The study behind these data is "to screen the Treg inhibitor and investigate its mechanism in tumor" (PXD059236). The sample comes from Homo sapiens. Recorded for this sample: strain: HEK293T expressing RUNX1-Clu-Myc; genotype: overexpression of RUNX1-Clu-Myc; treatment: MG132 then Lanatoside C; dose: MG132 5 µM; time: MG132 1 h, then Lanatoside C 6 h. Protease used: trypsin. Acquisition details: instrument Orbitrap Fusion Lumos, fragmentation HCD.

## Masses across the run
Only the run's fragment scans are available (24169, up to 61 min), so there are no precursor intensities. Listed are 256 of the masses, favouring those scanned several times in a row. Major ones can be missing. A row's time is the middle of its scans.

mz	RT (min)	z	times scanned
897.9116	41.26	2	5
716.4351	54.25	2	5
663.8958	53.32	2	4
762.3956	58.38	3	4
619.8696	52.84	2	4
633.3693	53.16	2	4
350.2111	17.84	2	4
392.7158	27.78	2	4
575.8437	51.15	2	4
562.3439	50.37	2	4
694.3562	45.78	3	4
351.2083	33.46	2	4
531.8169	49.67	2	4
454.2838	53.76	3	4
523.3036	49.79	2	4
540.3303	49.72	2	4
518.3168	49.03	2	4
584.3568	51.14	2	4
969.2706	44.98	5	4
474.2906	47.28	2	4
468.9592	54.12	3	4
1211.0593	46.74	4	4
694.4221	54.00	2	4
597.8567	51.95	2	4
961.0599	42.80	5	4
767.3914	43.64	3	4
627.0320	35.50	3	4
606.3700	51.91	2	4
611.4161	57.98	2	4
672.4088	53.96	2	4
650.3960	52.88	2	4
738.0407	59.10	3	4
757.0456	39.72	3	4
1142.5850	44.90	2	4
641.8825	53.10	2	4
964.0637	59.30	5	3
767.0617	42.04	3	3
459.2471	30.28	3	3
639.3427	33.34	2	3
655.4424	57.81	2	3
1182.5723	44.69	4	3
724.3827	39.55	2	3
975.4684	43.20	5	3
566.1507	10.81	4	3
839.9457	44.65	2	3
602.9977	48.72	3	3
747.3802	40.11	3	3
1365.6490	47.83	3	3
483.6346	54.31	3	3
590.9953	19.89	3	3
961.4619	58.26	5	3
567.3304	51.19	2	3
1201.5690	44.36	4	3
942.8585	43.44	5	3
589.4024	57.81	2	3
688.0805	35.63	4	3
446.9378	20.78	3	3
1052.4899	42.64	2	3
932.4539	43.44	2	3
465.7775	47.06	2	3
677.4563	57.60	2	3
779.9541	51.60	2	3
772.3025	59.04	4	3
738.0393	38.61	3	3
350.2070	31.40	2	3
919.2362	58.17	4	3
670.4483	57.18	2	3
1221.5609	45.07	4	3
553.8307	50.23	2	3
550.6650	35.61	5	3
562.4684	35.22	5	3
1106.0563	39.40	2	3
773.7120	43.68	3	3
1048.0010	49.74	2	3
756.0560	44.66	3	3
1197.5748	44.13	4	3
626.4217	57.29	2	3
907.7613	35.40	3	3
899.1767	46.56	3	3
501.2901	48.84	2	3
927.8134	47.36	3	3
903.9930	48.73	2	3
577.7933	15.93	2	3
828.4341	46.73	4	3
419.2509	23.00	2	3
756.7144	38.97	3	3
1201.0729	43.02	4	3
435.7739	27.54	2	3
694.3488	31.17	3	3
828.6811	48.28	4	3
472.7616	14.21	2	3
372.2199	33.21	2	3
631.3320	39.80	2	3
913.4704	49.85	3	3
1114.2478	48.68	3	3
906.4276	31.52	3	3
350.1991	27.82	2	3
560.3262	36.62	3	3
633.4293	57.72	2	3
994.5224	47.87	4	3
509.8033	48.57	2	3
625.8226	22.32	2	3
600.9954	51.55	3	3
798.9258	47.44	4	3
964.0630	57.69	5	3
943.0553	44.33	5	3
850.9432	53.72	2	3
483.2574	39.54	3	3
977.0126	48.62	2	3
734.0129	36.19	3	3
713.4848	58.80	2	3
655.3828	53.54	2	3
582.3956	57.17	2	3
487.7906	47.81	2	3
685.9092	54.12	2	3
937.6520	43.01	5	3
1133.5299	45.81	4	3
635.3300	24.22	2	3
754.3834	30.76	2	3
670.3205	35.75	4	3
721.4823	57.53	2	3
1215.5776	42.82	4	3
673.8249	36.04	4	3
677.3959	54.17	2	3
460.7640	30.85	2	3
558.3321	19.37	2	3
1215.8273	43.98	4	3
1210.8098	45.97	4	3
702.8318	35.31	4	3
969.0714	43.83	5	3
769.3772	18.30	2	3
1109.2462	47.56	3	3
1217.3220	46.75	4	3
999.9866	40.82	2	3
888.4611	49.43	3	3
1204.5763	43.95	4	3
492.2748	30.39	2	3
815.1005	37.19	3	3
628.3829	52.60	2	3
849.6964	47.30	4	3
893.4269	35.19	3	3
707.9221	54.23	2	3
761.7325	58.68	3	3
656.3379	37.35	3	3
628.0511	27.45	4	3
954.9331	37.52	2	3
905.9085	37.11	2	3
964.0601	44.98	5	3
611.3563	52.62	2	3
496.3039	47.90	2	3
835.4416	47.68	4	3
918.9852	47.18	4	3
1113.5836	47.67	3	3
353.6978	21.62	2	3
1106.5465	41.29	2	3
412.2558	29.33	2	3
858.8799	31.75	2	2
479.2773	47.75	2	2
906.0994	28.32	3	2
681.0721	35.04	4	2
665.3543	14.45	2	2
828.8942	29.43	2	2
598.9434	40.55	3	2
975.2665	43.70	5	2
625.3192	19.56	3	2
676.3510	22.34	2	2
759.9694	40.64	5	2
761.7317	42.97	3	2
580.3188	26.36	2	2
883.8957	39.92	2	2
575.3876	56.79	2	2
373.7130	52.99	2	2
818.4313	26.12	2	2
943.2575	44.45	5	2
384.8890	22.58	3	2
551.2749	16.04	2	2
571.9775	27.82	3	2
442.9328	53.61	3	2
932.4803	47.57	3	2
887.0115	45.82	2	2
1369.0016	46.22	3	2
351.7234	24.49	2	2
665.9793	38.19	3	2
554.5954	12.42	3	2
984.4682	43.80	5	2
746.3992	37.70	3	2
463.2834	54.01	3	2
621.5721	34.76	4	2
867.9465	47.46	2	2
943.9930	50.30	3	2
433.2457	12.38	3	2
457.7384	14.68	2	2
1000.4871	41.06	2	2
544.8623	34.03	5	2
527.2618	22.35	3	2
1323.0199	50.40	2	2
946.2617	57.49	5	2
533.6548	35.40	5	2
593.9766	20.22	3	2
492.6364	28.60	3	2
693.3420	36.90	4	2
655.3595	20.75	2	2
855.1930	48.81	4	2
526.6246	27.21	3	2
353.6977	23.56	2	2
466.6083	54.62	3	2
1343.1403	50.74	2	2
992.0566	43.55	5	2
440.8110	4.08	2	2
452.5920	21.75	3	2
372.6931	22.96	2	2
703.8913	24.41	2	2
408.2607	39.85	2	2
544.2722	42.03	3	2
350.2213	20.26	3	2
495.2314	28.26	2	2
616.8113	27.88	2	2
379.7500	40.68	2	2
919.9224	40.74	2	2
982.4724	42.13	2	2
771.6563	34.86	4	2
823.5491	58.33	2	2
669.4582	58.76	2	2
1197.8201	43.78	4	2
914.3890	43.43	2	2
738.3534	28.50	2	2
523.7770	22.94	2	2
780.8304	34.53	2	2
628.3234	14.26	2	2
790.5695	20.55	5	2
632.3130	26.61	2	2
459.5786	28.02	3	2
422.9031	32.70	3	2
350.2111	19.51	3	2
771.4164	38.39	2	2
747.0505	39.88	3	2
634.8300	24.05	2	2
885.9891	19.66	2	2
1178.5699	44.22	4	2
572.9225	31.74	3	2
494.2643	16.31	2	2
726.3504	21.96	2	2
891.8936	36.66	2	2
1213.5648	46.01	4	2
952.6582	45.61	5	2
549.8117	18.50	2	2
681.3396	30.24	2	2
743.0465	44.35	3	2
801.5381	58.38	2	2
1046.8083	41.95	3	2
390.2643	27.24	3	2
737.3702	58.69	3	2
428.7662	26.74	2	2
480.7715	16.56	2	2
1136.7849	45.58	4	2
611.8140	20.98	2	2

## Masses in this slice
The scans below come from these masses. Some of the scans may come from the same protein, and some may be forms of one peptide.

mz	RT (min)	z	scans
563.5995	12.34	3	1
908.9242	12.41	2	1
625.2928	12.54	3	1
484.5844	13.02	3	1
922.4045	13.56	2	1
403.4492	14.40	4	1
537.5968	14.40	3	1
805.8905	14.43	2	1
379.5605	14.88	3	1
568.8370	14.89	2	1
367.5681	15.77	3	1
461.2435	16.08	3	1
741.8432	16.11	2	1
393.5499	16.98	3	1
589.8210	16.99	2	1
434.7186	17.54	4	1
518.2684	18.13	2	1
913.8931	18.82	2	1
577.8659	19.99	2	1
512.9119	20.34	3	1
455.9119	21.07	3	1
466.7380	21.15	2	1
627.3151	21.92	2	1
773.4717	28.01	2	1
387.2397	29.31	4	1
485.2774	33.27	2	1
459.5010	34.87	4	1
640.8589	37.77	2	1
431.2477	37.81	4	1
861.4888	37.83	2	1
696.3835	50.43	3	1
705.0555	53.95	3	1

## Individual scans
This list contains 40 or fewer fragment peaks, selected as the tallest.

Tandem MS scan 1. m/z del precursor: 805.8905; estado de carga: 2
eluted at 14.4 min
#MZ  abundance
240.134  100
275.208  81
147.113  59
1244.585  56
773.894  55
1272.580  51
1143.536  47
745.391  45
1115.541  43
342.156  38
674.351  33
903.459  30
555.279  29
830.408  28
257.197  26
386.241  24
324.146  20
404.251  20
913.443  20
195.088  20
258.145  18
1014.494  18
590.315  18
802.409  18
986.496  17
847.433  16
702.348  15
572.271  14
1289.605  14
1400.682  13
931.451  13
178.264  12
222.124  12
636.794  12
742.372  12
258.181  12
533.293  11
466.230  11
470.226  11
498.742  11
Putative IDs:
* FGHGRFQTM[+15.9949]EEKK | 99%
Fragment matches:
* 147.113 = y1
* 257.197 = y2-H2O
* 258.181 = y2-NH3
* 275.208 = y2
* 324.146 = b3-H2O
* 342.156 = b3
* 386.241 = y3-H2O
* 404.251 = y3
* 466.230 = b8^2
* 533.293 = y4
* 555.279 = b5
* 674.351 = a6
* 702.348 = b6
* 773.894 = precursor-CH4SO^2
* 802.409 = a7
* 830.408 = b7
* 903.459 = a8
* 913.443 = b8-H2O
* 931.451 = b8
* 1014.494 = b9-CH4SO
* 1143.536 = b10-CH4SO
* 1272.580 = b11-CH4SO

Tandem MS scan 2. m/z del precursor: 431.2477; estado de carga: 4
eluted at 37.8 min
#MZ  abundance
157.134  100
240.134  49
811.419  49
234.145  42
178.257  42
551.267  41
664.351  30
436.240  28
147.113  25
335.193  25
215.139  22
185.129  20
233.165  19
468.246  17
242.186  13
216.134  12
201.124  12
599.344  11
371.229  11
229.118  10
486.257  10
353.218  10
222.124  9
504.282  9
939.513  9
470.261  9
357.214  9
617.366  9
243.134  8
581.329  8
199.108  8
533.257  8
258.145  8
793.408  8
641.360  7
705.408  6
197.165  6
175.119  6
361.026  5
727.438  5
Putative IDs:
* ALEKIDLKFIDTTSK | 99%
Fragment matches:
* 147.113 = y1
* 157.134 = a2
* 185.129 = b2
* 201.124 = int. ID-CO
* 215.139 = int. LE-CO
* 216.134 = y2-H2O
* 229.118 = int. ID
* 234.145 = y2
* 240.134 = int. EK-H2O
* 242.186 = int. KI
* 243.134 = int. LE
* 258.145 = int. EK
* 335.193 = y3
* 353.218 = int. LEK-H2O
* 357.214 = int. KID
* 371.229 = int. LEK
* 436.240 = y4
* 470.261 = y8^2
* 486.257 = int. EKID
* 504.282 = int. DLKF
* 533.257 = y5-H2O
* 551.267 = y5
* 664.351 = y6
* 793.408 = y7-H2O
* 811.419 = y7
* 939.513 = y8

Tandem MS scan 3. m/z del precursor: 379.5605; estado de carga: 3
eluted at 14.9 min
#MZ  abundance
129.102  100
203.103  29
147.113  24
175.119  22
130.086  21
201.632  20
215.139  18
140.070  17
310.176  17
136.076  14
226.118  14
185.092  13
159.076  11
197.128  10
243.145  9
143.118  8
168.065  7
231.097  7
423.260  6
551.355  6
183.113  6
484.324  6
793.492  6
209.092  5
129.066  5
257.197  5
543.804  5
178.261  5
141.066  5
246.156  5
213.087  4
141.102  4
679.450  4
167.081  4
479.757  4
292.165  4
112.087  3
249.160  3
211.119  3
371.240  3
Putative IDs:
* TEINKKIYK | 99%
Fragment matches:
* 129.102 = y1-H2O
* 130.086 = y1-NH3
* 136.076 = immonium Y
* 147.113 = y1
* 203.103 = a2
* 213.087 = b2-H2O
* 231.097 = b2
* 292.165 = y2-H2O
* 310.176 = y2
* 371.240 = int. NKK
* 423.260 = y3
* 484.324 = int. INKK
* 551.355 = y4
* 679.450 = y5
* 793.492 = y6

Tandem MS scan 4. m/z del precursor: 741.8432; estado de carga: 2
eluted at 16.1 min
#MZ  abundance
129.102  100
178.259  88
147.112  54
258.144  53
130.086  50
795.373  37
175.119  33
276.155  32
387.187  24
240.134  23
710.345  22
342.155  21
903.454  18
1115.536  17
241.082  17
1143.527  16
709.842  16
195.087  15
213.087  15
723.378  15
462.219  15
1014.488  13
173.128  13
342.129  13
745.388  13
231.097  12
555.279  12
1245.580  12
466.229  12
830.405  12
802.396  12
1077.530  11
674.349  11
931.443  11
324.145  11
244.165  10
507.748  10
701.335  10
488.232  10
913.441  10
Against scan 1, the neutral mass is about 128.09 Da lighter. Shared peaks include that scan's b3, b5, b7, b8, b8^2 and y1. Shifted by that mass: scan 1's y3 to 276.155 (y2 here).
Putative IDs:
* FGHGRFQTM[+15.9949]EEK | 99%
Fragment matches:
* 129.102 = y1-H2O
* 130.086 = y1-NH3
* 147.112 = y1
* 258.144 = y2-H2O
* 276.155 = y2
* 324.145 = b3-H2O
* 342.155 = b3
* 387.187 = y3-H2O
* 466.229 = b8^2
* 488.232 = y4-CH4SO
* 555.279 = b5
* 709.842 = precursor-CH4SO^2
* 710.345 = precursor-CH4SO^2 iso1
* 830.405 = b7
* 903.454 = a8
* 913.441 = b8-H2O
* 931.443 = b8
* 1014.488 = b9-CH4SO
* 1077.530 = y9-CH4SO
* 1143.527 = b10-CH4SO

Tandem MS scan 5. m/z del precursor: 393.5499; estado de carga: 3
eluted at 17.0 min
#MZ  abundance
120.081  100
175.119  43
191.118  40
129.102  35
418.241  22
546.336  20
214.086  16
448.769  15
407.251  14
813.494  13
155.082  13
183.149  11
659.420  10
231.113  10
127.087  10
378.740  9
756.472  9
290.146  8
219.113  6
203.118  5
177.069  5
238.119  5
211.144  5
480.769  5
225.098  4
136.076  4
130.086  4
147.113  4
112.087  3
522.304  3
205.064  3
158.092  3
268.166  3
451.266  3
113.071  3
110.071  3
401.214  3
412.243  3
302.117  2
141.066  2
Putative IDs:
* AFM[+15.9949]GPLKKDR | 99%
Fragment matches:
* 112.087 = immonium R-NH3
* 120.081 = immonium F
* 127.087 = int. GP-CO
* 155.082 = int. GP
* 158.092 = y1-NH3
* 175.119 = y1
* 177.069 = int. M[+15.9949]G-CO
* 183.149 = int. PL-CO
* 191.118 = a2
* 205.064 = int. M[+15.9949]G
* 211.144 = int. PL
* 219.113 = b2
* 268.166 = int. GPL
* 290.146 = y2
* 302.117 = int. M[+15.9949]GP
* 378.740 = y6^2
* 401.214 = y3-NH3
* 407.251 = y7^2
* 418.241 = y3
* 448.769 = y8-CH4SO^2
* 480.769 = y8^2
* 546.336 = y4
* 659.420 = y5
* 756.472 = y6
* 813.494 = y7

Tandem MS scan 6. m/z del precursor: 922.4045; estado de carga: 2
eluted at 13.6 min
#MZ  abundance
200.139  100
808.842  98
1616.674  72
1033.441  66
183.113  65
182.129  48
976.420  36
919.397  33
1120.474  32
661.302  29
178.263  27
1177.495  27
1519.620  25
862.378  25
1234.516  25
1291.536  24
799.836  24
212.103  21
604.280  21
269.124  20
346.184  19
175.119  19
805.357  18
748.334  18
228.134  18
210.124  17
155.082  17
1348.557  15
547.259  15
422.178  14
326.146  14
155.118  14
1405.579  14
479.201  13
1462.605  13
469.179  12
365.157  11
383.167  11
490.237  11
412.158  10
Putative IDs:
* QVPGGGGGGGSGGGGGSGGGGSGGGR | 99%
Fragment matches:
* 155.082 = int. PG
* 175.119 = y1
* 200.139 = a2
* 210.124 = b2-H2O
* 212.103 = int. PGG
* 228.134 = b2
* 269.124 = int. PGGG
* 326.146 = int. PGGGG
* 346.184 = y4
* 383.167 = int. PGGGGG
* 490.237 = y6
* 547.259 = y7
* 604.280 = y8
* 661.302 = y9
* 748.334 = y10
* 799.836 = y24-H2O^2
* 805.357 = y11
* 808.842 = y24^2
* 862.378 = y12
* 919.397 = y13
* 976.420 = y14
* 1033.441 = y15
* 1120.474 = y16
* 1177.495 = y17
* 1234.516 = y18
* 1291.536 = y19
* 1348.557 = y20
* 1405.579 = y21
* 1462.605 = y22
* 1519.620 = y23
* 1616.674 = y24

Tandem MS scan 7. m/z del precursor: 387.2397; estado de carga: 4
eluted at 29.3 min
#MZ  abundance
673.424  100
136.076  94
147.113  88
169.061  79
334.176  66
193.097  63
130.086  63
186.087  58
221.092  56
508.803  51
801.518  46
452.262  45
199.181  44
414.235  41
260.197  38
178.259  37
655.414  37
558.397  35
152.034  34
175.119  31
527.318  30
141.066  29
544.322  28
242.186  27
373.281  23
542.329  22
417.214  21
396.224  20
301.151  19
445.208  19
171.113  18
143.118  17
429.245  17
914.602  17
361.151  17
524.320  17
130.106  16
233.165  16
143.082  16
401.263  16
Putative IDs:
* IGQGYLIKDGKLIK | 99%
Fragment matches:
* 130.086 = y1-NH3
* 136.076 = immonium Y
* 143.118 = a2
* 147.113 = y1
* 171.113 = b2
* 242.186 = y2-H2O
* 260.197 = y2
* 301.151 = int. KDG
* 334.176 = int. GYL
* 373.281 = y3
* 401.263 = y7^2
* 414.235 = int. IKDG
* 429.245 = int. KDGK
* 558.397 = y5
* 655.414 = y6-H2O
* 673.424 = y6
* 801.518 = y7
* 914.602 = y8

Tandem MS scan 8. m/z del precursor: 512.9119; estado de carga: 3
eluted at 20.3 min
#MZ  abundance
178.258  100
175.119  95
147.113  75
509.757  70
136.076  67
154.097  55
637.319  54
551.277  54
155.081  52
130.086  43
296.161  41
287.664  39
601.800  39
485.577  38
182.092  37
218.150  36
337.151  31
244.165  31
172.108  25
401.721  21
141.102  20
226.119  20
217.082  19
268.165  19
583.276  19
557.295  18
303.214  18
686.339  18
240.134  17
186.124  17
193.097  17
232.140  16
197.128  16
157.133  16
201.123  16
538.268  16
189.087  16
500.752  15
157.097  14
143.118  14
Putative IDs:
* QAATM[+15.9949]SEVEWRGR | 99%
Fragment matches:
* 172.108 = a2
* 175.119 = y1
* 182.092 = b2-H2O
* 232.140 = y2
* 287.664 = y4^2
* 401.721 = y6^2
* 500.752 = y8-H2O^2
* 509.757 = y8^2
* 551.277 = y9-CH4SO^2
* 557.295 = y4-NH3
* 583.276 = y9^2
* 686.339 = y5-NH3

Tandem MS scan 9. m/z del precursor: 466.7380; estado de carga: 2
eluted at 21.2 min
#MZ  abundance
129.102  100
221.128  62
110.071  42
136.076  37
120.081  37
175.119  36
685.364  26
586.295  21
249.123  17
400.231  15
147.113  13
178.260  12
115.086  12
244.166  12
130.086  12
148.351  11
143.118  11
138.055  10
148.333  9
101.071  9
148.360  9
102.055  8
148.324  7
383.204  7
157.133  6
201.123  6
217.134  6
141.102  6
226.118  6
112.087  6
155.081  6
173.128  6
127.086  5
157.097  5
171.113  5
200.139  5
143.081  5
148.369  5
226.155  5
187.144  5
Putative IDs: not identified

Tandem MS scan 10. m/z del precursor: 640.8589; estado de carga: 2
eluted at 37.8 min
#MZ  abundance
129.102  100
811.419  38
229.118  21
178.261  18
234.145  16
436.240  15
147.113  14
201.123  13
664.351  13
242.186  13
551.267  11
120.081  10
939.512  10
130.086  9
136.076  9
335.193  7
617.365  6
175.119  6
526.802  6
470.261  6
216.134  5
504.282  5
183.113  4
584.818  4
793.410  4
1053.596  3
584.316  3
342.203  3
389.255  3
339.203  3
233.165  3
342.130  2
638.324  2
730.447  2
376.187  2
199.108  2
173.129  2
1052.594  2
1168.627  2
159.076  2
Against scan 2, this peptide measures about 441.26 Da lighter. The peaks in common include scan 2's y2, y3, y4, y5, y6, y7, y8 and y8^2.
Putative IDs:
* IDLKFIDTTSK | 99%
Fragment matches:
* 120.081 = immonium F
* 129.102 = y1-H2O
* 130.086 = y1-NH3
* 147.113 = y1
* 201.123 = a2
* 216.134 = y2-H2O
* 229.118 = b2
* 234.145 = y2
* 242.186 = int. LK
* 335.193 = y3
* 342.203 = b3
* 376.187 = int. FID
* 389.255 = int. LKF
* 436.240 = y4
* 470.261 = y8^2
* 504.282 = int. DLKF
* 526.802 = y9^2
* 551.267 = y5
* 584.316 = y10^2
* 584.818 = y10^2 iso1
* 617.365 = b5
* 664.351 = y6
* 730.447 = b6
* 793.410 = y7-H2O
* 811.419 = y7
* 939.512 = y8
* 1052.594 = y9

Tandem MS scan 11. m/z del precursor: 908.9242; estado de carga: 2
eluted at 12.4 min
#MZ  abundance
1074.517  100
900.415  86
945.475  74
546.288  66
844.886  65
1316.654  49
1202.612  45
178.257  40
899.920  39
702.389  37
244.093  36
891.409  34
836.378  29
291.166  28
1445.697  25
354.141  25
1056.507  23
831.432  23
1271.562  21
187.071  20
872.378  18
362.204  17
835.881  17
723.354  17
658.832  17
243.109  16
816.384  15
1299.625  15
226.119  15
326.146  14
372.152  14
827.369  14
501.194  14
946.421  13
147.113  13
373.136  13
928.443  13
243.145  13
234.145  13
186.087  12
Putative IDs:
* GAGGEENKENERPSAGSK | 99%
Fragment matches:
* 147.113 = y1
* 186.087 = b3
* 187.071 = int. GE
* 234.145 = y2
* 243.109 = b4
* 243.145 = int. NK
* 244.093 = int. EN
* 291.166 = y3
* 354.141 = b5-H2O
* 362.204 = y4
* 372.152 = b5
* 373.136 = int. EEN
* 501.194 = b6
* 546.288 = y6
* 658.832 = y12^2
* 702.389 = y7
* 723.354 = y13^2
* 816.384 = y15^2
* 831.432 = y8
* 836.378 = y16-NH3^2
* 872.378 = b9
* 899.920 = precursor-H2O^2
* 900.415 = precursor-NH3^2
* 928.443 = y9-NH3
* 945.475 = y9
* 1056.507 = y10-H2O
* 1074.517 = y10
* 1202.612 = y11
* 1271.562 = b12
* 1299.625 = y12-NH3
* 1316.654 = y12
* 1445.697 = y13

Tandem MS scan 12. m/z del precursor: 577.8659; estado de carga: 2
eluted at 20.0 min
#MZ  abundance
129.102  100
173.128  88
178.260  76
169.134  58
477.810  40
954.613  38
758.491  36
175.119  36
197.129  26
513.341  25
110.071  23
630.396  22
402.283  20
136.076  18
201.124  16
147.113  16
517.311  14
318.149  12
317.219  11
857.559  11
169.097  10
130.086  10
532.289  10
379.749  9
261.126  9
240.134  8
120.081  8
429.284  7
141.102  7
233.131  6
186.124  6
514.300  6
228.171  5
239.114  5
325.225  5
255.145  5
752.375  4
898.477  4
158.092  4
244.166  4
Putative IDs:
* TVPVKIDKVR | 99%
Fragment matches:
* 158.092 = y1-NH3
* 169.134 = int. VP-CO
* 173.128 = a2
* 175.119 = y1
* 197.129 = int. VP
* 201.124 = b2
* 228.171 = int. VK
* 325.225 = int. PVK
* 379.749 = y6^2
* 402.283 = y3
* 429.284 = y7^2
* 477.810 = y8^2
* 517.311 = y4
* 630.396 = y5
* 758.491 = y6
* 857.559 = y7
* 954.613 = y8

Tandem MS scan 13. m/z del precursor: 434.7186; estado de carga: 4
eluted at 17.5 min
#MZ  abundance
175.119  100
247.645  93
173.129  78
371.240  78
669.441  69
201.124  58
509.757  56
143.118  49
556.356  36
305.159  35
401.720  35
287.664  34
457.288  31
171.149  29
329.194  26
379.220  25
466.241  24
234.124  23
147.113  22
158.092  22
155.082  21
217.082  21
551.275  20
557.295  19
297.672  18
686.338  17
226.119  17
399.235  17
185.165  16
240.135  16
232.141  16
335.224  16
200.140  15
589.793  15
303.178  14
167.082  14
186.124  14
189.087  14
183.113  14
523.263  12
Against scan 8, the neutral mass is about 199.13 Da heavier. The peaks in common include scan 8's y1, y2, y4^2, y6^2 and y8^2.
Putative IDs:
* AKQAATM[+15.9949]SEVEWRGR | 99%
Fragment matches:
* 158.092 = y1-NH3
* 175.119 = y1
* 183.113 = b2-NH3
* 200.140 = b2
* 232.141 = y2
* 287.664 = y4^2
* 371.240 = a4
* 399.235 = b4
* 401.720 = y6^2
* 466.241 = y7^2
* 509.757 = y8^2
* 557.295 = y4-NH3
* 686.338 = y5-NH3
Apparently also in the isolation window: TVIVKGPR, charge 2, m/z 435.28; its peaks: b2 201.124, y3 329.194, y4 457.288, y5 556.356, y6 669.441

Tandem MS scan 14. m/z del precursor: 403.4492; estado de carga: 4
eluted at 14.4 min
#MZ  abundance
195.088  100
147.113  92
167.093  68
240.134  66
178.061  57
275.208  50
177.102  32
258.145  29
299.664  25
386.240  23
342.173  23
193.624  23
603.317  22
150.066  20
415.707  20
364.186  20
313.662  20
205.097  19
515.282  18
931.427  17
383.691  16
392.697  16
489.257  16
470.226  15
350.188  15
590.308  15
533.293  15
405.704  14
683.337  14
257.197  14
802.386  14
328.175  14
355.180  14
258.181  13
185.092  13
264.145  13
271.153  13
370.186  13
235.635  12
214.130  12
Same neutral mass as scan 1, at another charge and at about the same time. The peaks in common include scan 1's y1, y2 and y4.
Putative IDs:
* FGHGRFQTM[+15.9949]EEKK | 90%
Fragment matches:
* 147.113 = y1
* 177.102 = a2
* 193.624 = y3-H2O^2
* 205.097 = b2
* 257.197 = y2-H2O
* 258.145 = y4-H2O^2
* 258.181 = y2-NH3
* 275.208 = y2
* 386.240 = y3-H2O
* 415.707 = b7^2
* 489.257 = int. GRFQ
* 515.282 = y4-H2O
* 533.293 = y4

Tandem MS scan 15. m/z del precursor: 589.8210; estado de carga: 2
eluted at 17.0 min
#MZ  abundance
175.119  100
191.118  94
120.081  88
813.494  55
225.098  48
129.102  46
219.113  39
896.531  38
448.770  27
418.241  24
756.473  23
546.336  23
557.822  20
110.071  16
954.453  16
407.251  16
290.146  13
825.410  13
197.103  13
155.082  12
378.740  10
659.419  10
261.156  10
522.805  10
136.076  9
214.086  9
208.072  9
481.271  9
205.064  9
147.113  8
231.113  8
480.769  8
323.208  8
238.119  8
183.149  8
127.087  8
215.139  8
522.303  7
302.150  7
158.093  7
Same neutral mass as scan 5, at another charge and at about the same time. Recurring here: scan 5's y3, y4, y5, y6, y6^2, y7, y7^2 and y8^2.
Putative IDs:
* AFM[+15.9949]GPLKKDR | 99%
Fragment matches:
* 120.081 = immonium F
* 127.087 = int. GP-CO
* 155.082 = int. GP
* 158.093 = y1-NH3
* 175.119 = y1
* 191.118 = a2
* 205.064 = int. M[+15.9949]G
* 219.113 = b2
* 290.146 = y2
* 302.150 = b3-CH4SO
* 378.740 = y6^2
* 407.251 = y7^2
* 418.241 = y3
* 448.770 = y8-CH4SO^2
* 480.769 = y8^2
* 481.271 = y8^2 iso1
* 546.336 = y4
* 557.822 = precursor-CH4SO^2
* 659.419 = y5
* 756.473 = y6
* 813.494 = y7
* 896.531 = y8-CH4SO

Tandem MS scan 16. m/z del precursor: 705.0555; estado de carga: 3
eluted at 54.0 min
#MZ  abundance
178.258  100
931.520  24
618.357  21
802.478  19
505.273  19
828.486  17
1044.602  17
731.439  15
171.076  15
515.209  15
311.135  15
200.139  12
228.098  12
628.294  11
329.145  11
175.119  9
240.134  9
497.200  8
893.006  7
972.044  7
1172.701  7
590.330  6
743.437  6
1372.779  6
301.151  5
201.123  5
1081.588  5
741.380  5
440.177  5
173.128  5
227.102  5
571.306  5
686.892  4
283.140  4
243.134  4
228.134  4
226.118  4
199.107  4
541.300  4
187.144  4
Putative IDs:
* [+26.0157]-SGGTEGLLAEKLEALITQTR | 85%
Fragment matches:
* 171.076 = b2
* 175.119 = y1
* 228.098 = b3
* 243.134 = int. LE
* 301.151 = a4
* 311.135 = b4-H2O
* 329.145 = b4
* 440.177 = b5-H2O
* 497.200 = b6-H2O
* 505.273 = y4
* 515.209 = b6
* 618.357 = y5
* 628.294 = b7
* 686.892 = y12^2
* 731.439 = y6
* 741.380 = b8
* 743.437 = y13^2
* 802.478 = y7
* 828.486 = y15^2
* 893.006 = y16^2
* 931.520 = y8
* 972.044 = y18^2
* 1044.602 = y9
* 1172.701 = y10
* 1372.779 = y12

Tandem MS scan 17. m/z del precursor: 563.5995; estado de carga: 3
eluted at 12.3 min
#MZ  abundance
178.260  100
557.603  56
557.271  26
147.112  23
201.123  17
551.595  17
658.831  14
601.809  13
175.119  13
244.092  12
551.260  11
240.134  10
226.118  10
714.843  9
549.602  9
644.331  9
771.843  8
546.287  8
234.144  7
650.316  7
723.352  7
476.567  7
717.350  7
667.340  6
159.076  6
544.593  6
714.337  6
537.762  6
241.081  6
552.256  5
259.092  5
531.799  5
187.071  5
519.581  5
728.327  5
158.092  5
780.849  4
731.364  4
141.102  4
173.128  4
Relative to scan 11, the neutral mass is about 128.06 Da lighter. Shared peaks include that scan's y1, y2, y6, y12^2 and y13^2. Moved by the same mass: that scan's b5 to 244.092 (b3 here).
Putative IDs:
* GGEENKENERPSAGSK | 90%
Fragment matches:
* 147.112 = y1
* 234.144 = y2
* 244.092 = b3
* 537.762 = y10^2
* 544.593 = y15^3
* 546.287 = y6
* 601.809 = y11^2
* 650.316 = y12-NH3^2
* 658.831 = y12^2
* 714.843 = y13-NH3^2
* 723.352 = y13^2
* 728.327 = b14^2
* 771.843 = b15^2

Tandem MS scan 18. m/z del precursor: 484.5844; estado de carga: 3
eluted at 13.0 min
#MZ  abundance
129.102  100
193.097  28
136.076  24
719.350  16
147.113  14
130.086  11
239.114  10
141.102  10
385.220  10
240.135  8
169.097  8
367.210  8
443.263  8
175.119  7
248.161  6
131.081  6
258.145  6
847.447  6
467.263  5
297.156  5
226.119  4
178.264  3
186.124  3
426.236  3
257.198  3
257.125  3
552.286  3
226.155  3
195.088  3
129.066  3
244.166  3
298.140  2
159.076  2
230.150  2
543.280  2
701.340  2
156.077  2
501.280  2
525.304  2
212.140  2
Putative IDs:
* GYKGVTSRW[+31.9898]HTK | 35%
Fragment matches:
* 129.102 = y1-H2O
* 130.086 = y1-NH3
* 136.076 = immonium Y
* 147.113 = y1
* 193.097 = a2
* 230.150 = y2-H2O
* 240.135 = int. GVT-H2O
* 248.161 = y2
* 258.145 = int. GVT
* 367.210 = y3-H2O
* 385.220 = y3
* 543.280 = y9-H2O^2
* 552.286 = y9^2

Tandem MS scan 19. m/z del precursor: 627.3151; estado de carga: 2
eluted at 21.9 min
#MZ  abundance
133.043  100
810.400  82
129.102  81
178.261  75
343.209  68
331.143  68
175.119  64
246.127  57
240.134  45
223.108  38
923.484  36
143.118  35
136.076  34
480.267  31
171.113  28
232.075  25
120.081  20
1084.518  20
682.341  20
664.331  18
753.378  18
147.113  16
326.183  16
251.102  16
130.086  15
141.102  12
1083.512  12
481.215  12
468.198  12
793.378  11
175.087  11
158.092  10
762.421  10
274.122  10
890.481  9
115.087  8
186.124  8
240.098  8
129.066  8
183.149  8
Putative IDs:
* VAC[+57.0215]IGAW[+15.9949]HPAR | 75%
Fragment matches:
* 129.066 = int. GA
* 133.043 = immonium C(cam)
* 143.118 = a2
* 158.092 = y1-NH3
* 171.113 = b2
* 175.119 = y1
* 232.075 = int. AC[+57.0215]
* 246.127 = int. C[+57.0215]I-CO
* 274.122 = int. C[+57.0215]I
* 326.183 = y3-NH3
* 331.143 = b3
* 343.209 = y3
* 468.198 = int. GAW[+15.9949]H
* 480.267 = y4
* 682.341 = y5
* 753.378 = y6
* 793.378 = y7-NH3
* 810.400 = y7
* 923.484 = y8
* 1083.512 = y9

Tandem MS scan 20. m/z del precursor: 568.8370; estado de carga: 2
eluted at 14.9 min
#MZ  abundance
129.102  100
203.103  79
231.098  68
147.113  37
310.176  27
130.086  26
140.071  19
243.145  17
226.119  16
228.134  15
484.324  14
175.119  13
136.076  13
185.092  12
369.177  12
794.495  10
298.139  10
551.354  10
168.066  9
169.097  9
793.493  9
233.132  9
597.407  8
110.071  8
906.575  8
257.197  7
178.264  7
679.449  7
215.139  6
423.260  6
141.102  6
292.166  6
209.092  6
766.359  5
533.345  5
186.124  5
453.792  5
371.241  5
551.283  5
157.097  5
Same neutral mass as scan 3, at another charge and at about the same time. Shared peaks include that scan's b2, y1, y2, y3, y4, y5 and y6.
Putative IDs:
* TEINKKIYK | 99%
Fragment matches:
* 129.102 = y1-H2O
* 130.086 = y1-NH3
* 136.076 = immonium Y
* 147.113 = y1
* 203.103 = a2
* 228.134 = int. IN
* 231.098 = b2
* 243.145 = int. NK
* 257.197 = int. KK
* 292.166 = y2-H2O
* 310.176 = y2
* 371.241 = int. NKK
* 423.260 = y3
* 453.792 = y7^2
* 484.324 = int. INKK
* 533.345 = y4-H2O
* 551.354 = y4
* 679.449 = y5
* 793.493 = y6
* 906.575 = y7

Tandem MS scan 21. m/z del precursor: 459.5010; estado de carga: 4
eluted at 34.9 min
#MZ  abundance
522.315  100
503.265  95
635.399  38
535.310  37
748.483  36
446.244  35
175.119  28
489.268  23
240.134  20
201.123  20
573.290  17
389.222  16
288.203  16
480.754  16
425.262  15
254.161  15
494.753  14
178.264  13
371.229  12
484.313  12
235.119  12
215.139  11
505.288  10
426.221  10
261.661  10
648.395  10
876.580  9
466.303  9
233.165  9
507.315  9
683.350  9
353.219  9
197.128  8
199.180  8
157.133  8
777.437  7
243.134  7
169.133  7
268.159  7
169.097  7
Putative IDs:
* IDLKFIDTTSKFGHGR | 90%
Fragment matches:
* 175.119 = y1
* 201.123 = a2
* 426.221 = y4
* 573.290 = y5
* 683.350 = y12^2
Apparently also in the isolation window: AIRGHLENNPALEKLLPHIR, charge 5, m/z 459.07; its peaks: y2 288.203, y3 425.262, y4 522.315, b5 535.310, y5 635.399, b6 648.395, y6 748.483, b7 777.437, y7 876.580

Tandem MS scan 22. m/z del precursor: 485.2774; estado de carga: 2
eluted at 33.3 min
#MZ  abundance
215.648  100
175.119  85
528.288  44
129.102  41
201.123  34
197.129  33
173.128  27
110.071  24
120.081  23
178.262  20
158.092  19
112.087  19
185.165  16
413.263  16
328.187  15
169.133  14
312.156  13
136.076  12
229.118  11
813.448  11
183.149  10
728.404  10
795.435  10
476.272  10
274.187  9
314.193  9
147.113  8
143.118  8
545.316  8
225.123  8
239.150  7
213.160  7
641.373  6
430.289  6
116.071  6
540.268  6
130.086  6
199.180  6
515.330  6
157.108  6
Putative IDs:
* [-17.0265]-QLSLDVRR | 99%
Fragment matches:
* 112.087 = immonium R-NH3
* 157.108 = y1-H2O
* 158.092 = y1-NH3
* 175.119 = y1
* 197.129 = a2
* 225.123 = b2
* 312.156 = b3
* 314.193 = y2-NH3
* 328.187 = int. LDV
* 413.263 = y3-NH3
* 430.289 = y3
* 476.272 = precursor-H2O^2
* 528.288 = y4-NH3
* 540.268 = b5
* 545.316 = y4
* 641.373 = y5-NH3
* 728.404 = y6-NH3
* 795.435 = b7

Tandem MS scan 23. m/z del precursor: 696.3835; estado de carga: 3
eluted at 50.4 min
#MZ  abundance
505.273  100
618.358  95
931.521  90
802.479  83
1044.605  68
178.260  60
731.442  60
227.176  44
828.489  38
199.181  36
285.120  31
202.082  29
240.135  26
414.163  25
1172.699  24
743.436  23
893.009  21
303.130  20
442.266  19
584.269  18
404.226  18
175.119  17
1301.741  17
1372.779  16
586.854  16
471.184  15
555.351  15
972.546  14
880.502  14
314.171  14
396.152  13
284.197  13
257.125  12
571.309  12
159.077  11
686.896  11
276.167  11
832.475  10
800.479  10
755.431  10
Compared with scan 16, this peptide measures about 26.02 Da lighter. Shared peaks include that scan's y8, y9, y10, y12, y12^2, y13^2, y15^2 and y16^2. Shifted by that mass: scan 16's b3 to 202.082, b4 to 303.130.
Putative IDs:
* SGGTEGLLAEKLEALITQTR | 99%
Fragment matches:
* 159.077 = int. GT
* 175.119 = y1
* 199.181 = int. LL-CO
* 202.082 = b3
* 227.176 = int. LL
* 276.167 = y2
* 284.197 = int. GLL
* 285.120 = b4-H2O
* 303.130 = b4
* 314.171 = int. LAE
* 404.226 = y3
* 414.163 = b5-H2O
* 442.266 = int. LAEK
* 471.184 = b6-H2O
* 505.273 = y4
* 584.269 = b7-H2O
* 586.854 = y10^2
* 618.358 = y5
* 686.896 = y12^2
* 731.442 = y6
* 743.436 = y13^2
* 802.479 = y7
* 828.489 = y15^2
* 893.009 = y16^2
* 931.521 = y8
* 1044.605 = y9
* 1172.699 = y10
* 1301.741 = y11
* 1372.779 = y12

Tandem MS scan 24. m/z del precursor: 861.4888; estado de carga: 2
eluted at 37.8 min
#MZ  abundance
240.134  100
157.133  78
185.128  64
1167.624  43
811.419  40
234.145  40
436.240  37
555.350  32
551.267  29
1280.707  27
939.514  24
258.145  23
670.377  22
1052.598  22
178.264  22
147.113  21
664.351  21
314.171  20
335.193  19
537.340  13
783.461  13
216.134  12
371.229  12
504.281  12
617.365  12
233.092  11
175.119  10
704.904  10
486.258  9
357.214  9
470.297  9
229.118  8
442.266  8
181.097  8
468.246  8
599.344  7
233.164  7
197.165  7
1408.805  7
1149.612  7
The same neutral mass as scan 2, in a different charge state and at about the same time. Recurring here: scan 2's y1, y2, y3, y4, y5, y6, y7 and y8.
Putative IDs:
* ALEKIDLKFIDTTSK | 99%
Fragment matches:
* 147.113 = y1
* 157.133 = a2
* 185.128 = b2
* 216.134 = y2-H2O
* 229.118 = int. ID
* 234.145 = y2
* 240.134 = int. EK-H2O
* 258.145 = int. EK
* 314.171 = b3
* 335.193 = y3
* 357.214 = int. KID
* 371.229 = int. LEK
* 436.240 = y4
* 442.266 = b4
* 470.297 = int. KIDL
* 486.258 = int. EKID
* 504.281 = int. DLKF
* 537.340 = b5-H2O
* 551.267 = y5
* 555.350 = b5
* 664.351 = y6
* 670.377 = b6
* 704.904 = y12^2
* 783.461 = b7
* 811.419 = y7
* 939.514 = y8
* 1052.598 = y9
* 1149.612 = y10-H2O
* 1167.624 = y10
* 1280.707 = y11
* 1408.805 = y12

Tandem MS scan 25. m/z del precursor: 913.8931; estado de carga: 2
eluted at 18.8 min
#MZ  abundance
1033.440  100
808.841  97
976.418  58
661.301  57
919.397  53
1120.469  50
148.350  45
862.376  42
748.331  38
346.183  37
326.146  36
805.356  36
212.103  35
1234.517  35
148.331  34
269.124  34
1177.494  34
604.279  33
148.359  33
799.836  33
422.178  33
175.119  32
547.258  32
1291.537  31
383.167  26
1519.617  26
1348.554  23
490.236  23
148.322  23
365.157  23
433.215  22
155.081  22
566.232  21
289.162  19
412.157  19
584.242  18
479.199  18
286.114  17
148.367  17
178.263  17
Compared with scan 6, this peptide measures about 17.02 Da lighter. The peaks in common include that scan's y15, y16, y17, y18, y19, y20, y23 and y24^2.
Putative IDs:
* [-17.0265]-QVPGGGGGGGSGGGGGSGGGGSGGGR | 99%
Fragment matches:
* 155.081 = int. PG
* 175.119 = y1
* 212.103 = int. PGG
* 269.124 = int. PGGG
* 289.162 = y3
* 326.146 = int. PGGGG
* 346.183 = y4
* 383.167 = int. PGGGGG
* 433.215 = y5
* 490.236 = y6
* 547.258 = y7
* 604.279 = y8
* 661.301 = y9
* 748.331 = y10
* 799.836 = y24-H2O^2
* 805.356 = y11
* 808.841 = y24^2
* 862.376 = y12
* 919.397 = y13
* 976.418 = y14
* 1033.440 = y15
* 1120.469 = y16
* 1177.494 = y17
* 1234.517 = y18
* 1291.537 = y19
* 1348.554 = y20
* 1519.617 = y23

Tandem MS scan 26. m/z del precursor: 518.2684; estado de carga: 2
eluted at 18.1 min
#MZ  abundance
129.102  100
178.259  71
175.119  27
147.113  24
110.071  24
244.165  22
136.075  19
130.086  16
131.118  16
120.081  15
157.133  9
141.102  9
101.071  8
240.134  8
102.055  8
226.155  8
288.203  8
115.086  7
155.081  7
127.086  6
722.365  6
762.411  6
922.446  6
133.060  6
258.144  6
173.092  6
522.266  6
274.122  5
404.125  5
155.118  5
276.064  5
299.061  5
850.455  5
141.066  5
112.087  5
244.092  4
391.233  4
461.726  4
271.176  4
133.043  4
Putative IDs:
* LC[+57.0215]DQKFPK | 99%
Fragment matches:
* 101.071 = immonium Q
* 120.081 = immonium F
* 129.102 = y1-H2O
* 130.086 = y1-NH3
* 133.043 = immonium C(cam)
* 147.113 = y1
* 226.155 = y2-H2O
* 244.165 = y2
* 274.122 = b2
* 391.233 = y3
* 404.125 = int. C[+57.0215]DQ
* 461.726 = y7^2
* 762.411 = y6
* 922.446 = y7

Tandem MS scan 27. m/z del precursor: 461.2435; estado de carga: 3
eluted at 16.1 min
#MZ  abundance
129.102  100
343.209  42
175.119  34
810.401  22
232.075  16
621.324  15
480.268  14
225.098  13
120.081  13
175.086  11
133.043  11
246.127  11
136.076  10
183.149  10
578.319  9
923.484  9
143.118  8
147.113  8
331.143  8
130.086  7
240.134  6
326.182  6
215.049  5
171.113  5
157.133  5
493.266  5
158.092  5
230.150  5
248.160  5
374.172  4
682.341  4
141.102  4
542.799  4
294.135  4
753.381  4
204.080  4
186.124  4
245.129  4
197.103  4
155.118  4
Putative IDs:
* KVAC[+57.0215]IGAW[+15.9949]HPAR | 90%
Fragment matches:
* 133.043 = immonium C(cam)
* 141.102 = b3-H2O^2
* 158.092 = y1-NH3
* 175.119 = y1
* 326.182 = y3-NH3
* 331.143 = int. VAC[+57.0215]
* 343.209 = y3
* 480.268 = y4
* 682.341 = y5
* 753.381 = y6
* 810.401 = y7
* 923.484 = y8

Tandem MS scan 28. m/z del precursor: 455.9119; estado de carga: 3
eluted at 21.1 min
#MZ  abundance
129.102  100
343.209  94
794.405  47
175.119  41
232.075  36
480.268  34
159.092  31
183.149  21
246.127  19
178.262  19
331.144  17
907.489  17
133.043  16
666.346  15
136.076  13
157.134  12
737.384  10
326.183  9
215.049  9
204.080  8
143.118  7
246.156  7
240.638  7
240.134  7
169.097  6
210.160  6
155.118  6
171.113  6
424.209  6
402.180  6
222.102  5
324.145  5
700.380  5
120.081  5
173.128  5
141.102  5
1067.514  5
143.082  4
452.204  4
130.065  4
Against scan 27, this peptide measures about 15.99 Da lighter. Shared peaks include scan 27's y1, y3 and y4. Moved by the same mass: that scan's y5 to 666.346, y6 to 737.384, y7 to 794.405, y8 to 907.489.
Putative IDs:
* KVAC[+57.0215]IGAWHPAR | 99%
Fragment matches:
* 133.043 = immonium C(cam)
* 141.102 = b3-H2O^2
* 143.118 = int. VA-CO
* 159.092 = immonium W
* 169.097 = int. PA
* 171.113 = int. VA
* 175.119 = y1
* 204.080 = int. AC[+57.0215]-CO
* 210.160 = b2-H2O
* 232.075 = int. AC[+57.0215]
* 240.638 = y4^2
* 246.156 = y2
* 324.145 = int. WH
* 326.183 = y3-NH3
* 331.144 = int. VAC[+57.0215]
* 343.209 = y3
* 402.180 = int. AC[+57.0215]IG
* 452.204 = int. GAWH
* 480.268 = y4
* 666.346 = y5
* 700.380 = b7
* 737.384 = y6
* 794.405 = y7
* 907.489 = y8
* 1067.514 = y9

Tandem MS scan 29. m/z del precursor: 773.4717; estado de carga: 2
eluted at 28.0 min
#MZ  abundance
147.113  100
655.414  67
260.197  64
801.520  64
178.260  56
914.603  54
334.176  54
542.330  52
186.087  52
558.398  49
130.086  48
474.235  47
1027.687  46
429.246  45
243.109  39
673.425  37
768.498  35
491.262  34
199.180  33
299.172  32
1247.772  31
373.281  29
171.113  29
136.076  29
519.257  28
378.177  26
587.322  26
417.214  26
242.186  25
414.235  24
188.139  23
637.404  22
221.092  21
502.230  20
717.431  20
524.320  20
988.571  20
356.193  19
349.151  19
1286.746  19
The same neutral mass as scan 7, in a different charge state. The peaks in common include scan 7's b2, y1, y2, y3, y5, y6, y7 and y8.
Putative IDs:
* IGQGYLIKDGKLIK | 99%
Fragment matches:
* 130.086 = y1-NH3
* 136.076 = immonium Y
* 147.113 = y1
* 171.113 = b2
* 186.087 = int. GQ
* 221.092 = int. GY
* 242.186 = y2-H2O
* 243.109 = int. GQG
* 260.197 = y2
* 299.172 = b3
* 334.176 = int. GYL
* 349.151 = int. QGY
* 356.193 = b4
* 373.281 = y3
* 414.235 = int. IKDG
* 429.246 = int. KDGK
* 491.262 = a5
* 502.230 = b5-NH3
* 519.257 = b5
* 558.398 = y5
* 655.414 = y6-H2O
* 673.425 = y6
* 801.520 = y7
* 914.603 = y8
* 1027.687 = y9
* 1247.772 = y11
* 1286.746 = b12

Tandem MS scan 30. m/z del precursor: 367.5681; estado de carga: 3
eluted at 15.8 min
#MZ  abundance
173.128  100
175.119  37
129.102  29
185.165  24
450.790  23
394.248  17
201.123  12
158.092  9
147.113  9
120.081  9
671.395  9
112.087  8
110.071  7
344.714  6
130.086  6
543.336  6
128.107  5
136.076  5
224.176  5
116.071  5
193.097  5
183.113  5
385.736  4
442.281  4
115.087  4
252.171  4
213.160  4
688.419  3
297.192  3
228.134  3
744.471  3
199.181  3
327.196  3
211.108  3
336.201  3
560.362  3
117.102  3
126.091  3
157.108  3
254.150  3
Putative IDs:
* SLLVQTKRR | 99%
Fragment matches:
* 112.087 = immonium R-NH3
* 157.108 = y1-H2O
* 158.092 = y1-NH3
* 173.128 = a2
* 175.119 = y1
* 183.113 = b2-H2O
* 185.165 = int. LV-CO
* 201.123 = b2
* 213.160 = int. LV
* 228.134 = int. VQ
* 336.201 = y5-NH3^2
* 344.714 = y5^2
* 394.248 = y6^2
* 450.790 = y7^2
* 543.336 = y4-NH3
* 560.362 = y4
* 671.395 = y5-NH3
* 688.419 = y5

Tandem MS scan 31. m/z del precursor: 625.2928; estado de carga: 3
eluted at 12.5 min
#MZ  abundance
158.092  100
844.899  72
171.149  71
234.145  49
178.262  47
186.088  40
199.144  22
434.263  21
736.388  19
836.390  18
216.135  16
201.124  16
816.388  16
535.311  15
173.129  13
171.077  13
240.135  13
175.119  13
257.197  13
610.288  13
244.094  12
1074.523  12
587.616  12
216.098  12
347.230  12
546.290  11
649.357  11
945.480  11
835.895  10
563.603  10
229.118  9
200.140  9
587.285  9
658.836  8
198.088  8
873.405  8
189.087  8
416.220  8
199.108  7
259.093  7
Putative IDs:
* GAGGEE[+57.0215]NKENERPSAGSK | 30%
* GAGGE[+57.0215]ENKENERPSAGSK | 30%
* GAGGEENK[+57.0215]ENERPSAGSK | 10%
Fragment matches (best match):
* 158.092 = a3
* 186.088 = b3
* 198.088 = int. SAG-H2O
* 216.098 = int. SAG
* 216.135 = y2-H2O
* 234.145 = y2
* 244.094 = int. EN
* 416.220 = y8^2
* 546.290 = y6
* 563.603 = y15^3
* 658.836 = y12^2
* 816.388 = y14^2
* 835.895 = y15-H2O^2
* 836.390 = y15-NH3^2
* 844.899 = y15^2
* 873.405 = y16^2
* 945.480 = y9
* 1074.523 = y10

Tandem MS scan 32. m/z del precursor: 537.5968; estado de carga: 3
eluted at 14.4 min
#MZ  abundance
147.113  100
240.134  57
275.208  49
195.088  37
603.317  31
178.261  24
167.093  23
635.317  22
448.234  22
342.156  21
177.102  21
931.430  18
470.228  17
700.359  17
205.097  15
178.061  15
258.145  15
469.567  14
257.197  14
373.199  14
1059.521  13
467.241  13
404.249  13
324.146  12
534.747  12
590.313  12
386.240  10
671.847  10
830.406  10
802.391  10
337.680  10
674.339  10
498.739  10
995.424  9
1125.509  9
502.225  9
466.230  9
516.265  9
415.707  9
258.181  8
Same neutral mass as scan 14, at another charge and at about the same time. The peaks in common include scan 14's b2, b7^2, y1 and y2.
Putative IDs:
* FGHGRFQTM[+15.9949]EEKK | 99%
Fragment matches:
* 147.113 = y1
* 167.093 = int. GH-CO
* 177.102 = a2
* 195.088 = int. GH
* 205.097 = b2
* 257.197 = y2-H2O
* 258.145 = y4-H2O^2
* 258.181 = y2-NH3
* 275.208 = y2
* 324.146 = b3-H2O
* 342.156 = b3
* 386.240 = y3-H2O
* 404.249 = y3
* 415.707 = b7^2
* 466.230 = b8^2
* 469.567 = y11^3
* 516.265 = y4-NH3
* 603.317 = y10-CH4SO^2
* 635.317 = y10^2
* 830.406 = b7

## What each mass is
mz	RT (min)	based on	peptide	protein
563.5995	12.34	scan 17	GGEENKENERPSAGSK	SRP68
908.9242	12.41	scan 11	GAGGEENKENERPSAGSK	SRP68
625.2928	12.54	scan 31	GAGGEE[+57.0215]NKENERPSAGSK (only a guess)	SRP68, if the peptide is right
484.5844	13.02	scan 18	GYKGVTSRW[+31.9898]HTK (only a guess)	RPL3, if the peptide is right
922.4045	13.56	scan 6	QVPGGGGGGGSGGGGGSGGGGSGGGR	SRP68
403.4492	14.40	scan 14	FGHGRFQTM[+15.9949]EEKK	RPL3
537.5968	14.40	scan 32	FGHGRFQTM[+15.9949]EEKK	RPL3
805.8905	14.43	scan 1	FGHGRFQTM[+15.9949]EEKK	RPL3
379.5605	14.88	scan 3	TEINKKIYK	RPL3
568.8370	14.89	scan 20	TEINKKIYK	RPL3
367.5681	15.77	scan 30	SLLVQTKRR	RPL3
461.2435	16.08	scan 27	KVAC[+57.0215]IGAW[+15.9949]HPAR	RPL3 (or a close relative)
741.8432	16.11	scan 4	FGHGRFQTM[+15.9949]EEK	RPL3
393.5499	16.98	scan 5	AFM[+15.9949]GPLKKDR	RPL3
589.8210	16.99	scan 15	AFM[+15.9949]GPLKKDR	RPL3
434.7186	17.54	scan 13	AKQAATM[+15.9949]SEVEWRGR	SRP68
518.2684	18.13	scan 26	LC[+57.0215]DQKFPK	PPAN
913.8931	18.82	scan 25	[-17.0265]-QVPGGGGGGGSGGGGGSGGGGSGGGR	SRP68
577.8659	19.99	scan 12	TVPVKIDKVR	SRP68
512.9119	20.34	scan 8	QAATM[+15.9949]SEVEWRGR	SRP68
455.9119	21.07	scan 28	KVAC[+57.0215]IGAWHPAR	RPL3 (or a close relative)
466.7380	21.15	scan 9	no label	-
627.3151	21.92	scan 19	VAC[+57.0215]IGAW[+15.9949]HPAR (uncertain)	RPL3 (or a close relative), if the peptide is right
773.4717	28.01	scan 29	IGQGYLIKDGKLIK	RPL3
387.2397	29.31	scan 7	IGQGYLIKDGKLIK	RPL3
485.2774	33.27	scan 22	[-17.0265]-QLSLDVRR	PPAN
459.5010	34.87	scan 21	IDLKFIDTTSKFGHGR	RPL3
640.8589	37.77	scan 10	IDLKFIDTTSK	RPL3
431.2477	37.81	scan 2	ALEKIDLKFIDTTSK	RPL3
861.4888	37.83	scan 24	ALEKIDLKFIDTTSK	RPL3
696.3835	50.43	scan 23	SGGTEGLLAEKLEALITQTR	SRP68
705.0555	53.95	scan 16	[+26.0157]-SGGTEGLLAEKLEALITQTR	SRP68

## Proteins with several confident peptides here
- Scans 1, 2, 3, 4, 5, 7, 10, 14, 15, 20, 21, 24, 27, 28, 29, 30 and 32: 10 peptides of Large ribosomal subunit protein uL3 (RPL3, P39023). These scans cover residues 250-261, 278-300 and 350-396 of its 403 residues. 1 of the peptides could also come from a close relative. Scans 18 and 19 may belong here too.
- Scans 6, 8, 11, 12, 13, 16, 17, 23 and 25: 7 peptides of Signal recognition particle subunit SRP68 (SRP68, Q9UHB9). These scans cover residues 6-49 and 267-311 of its 627 residues. Scan 31 may belong here too.
- Scans 22 and 26: 2 peptides of Suppressor of SWI4 1 homolog (PPAN, Q9NQ55). These scans cover residues 45-52 and 431-438 of its 473 residues.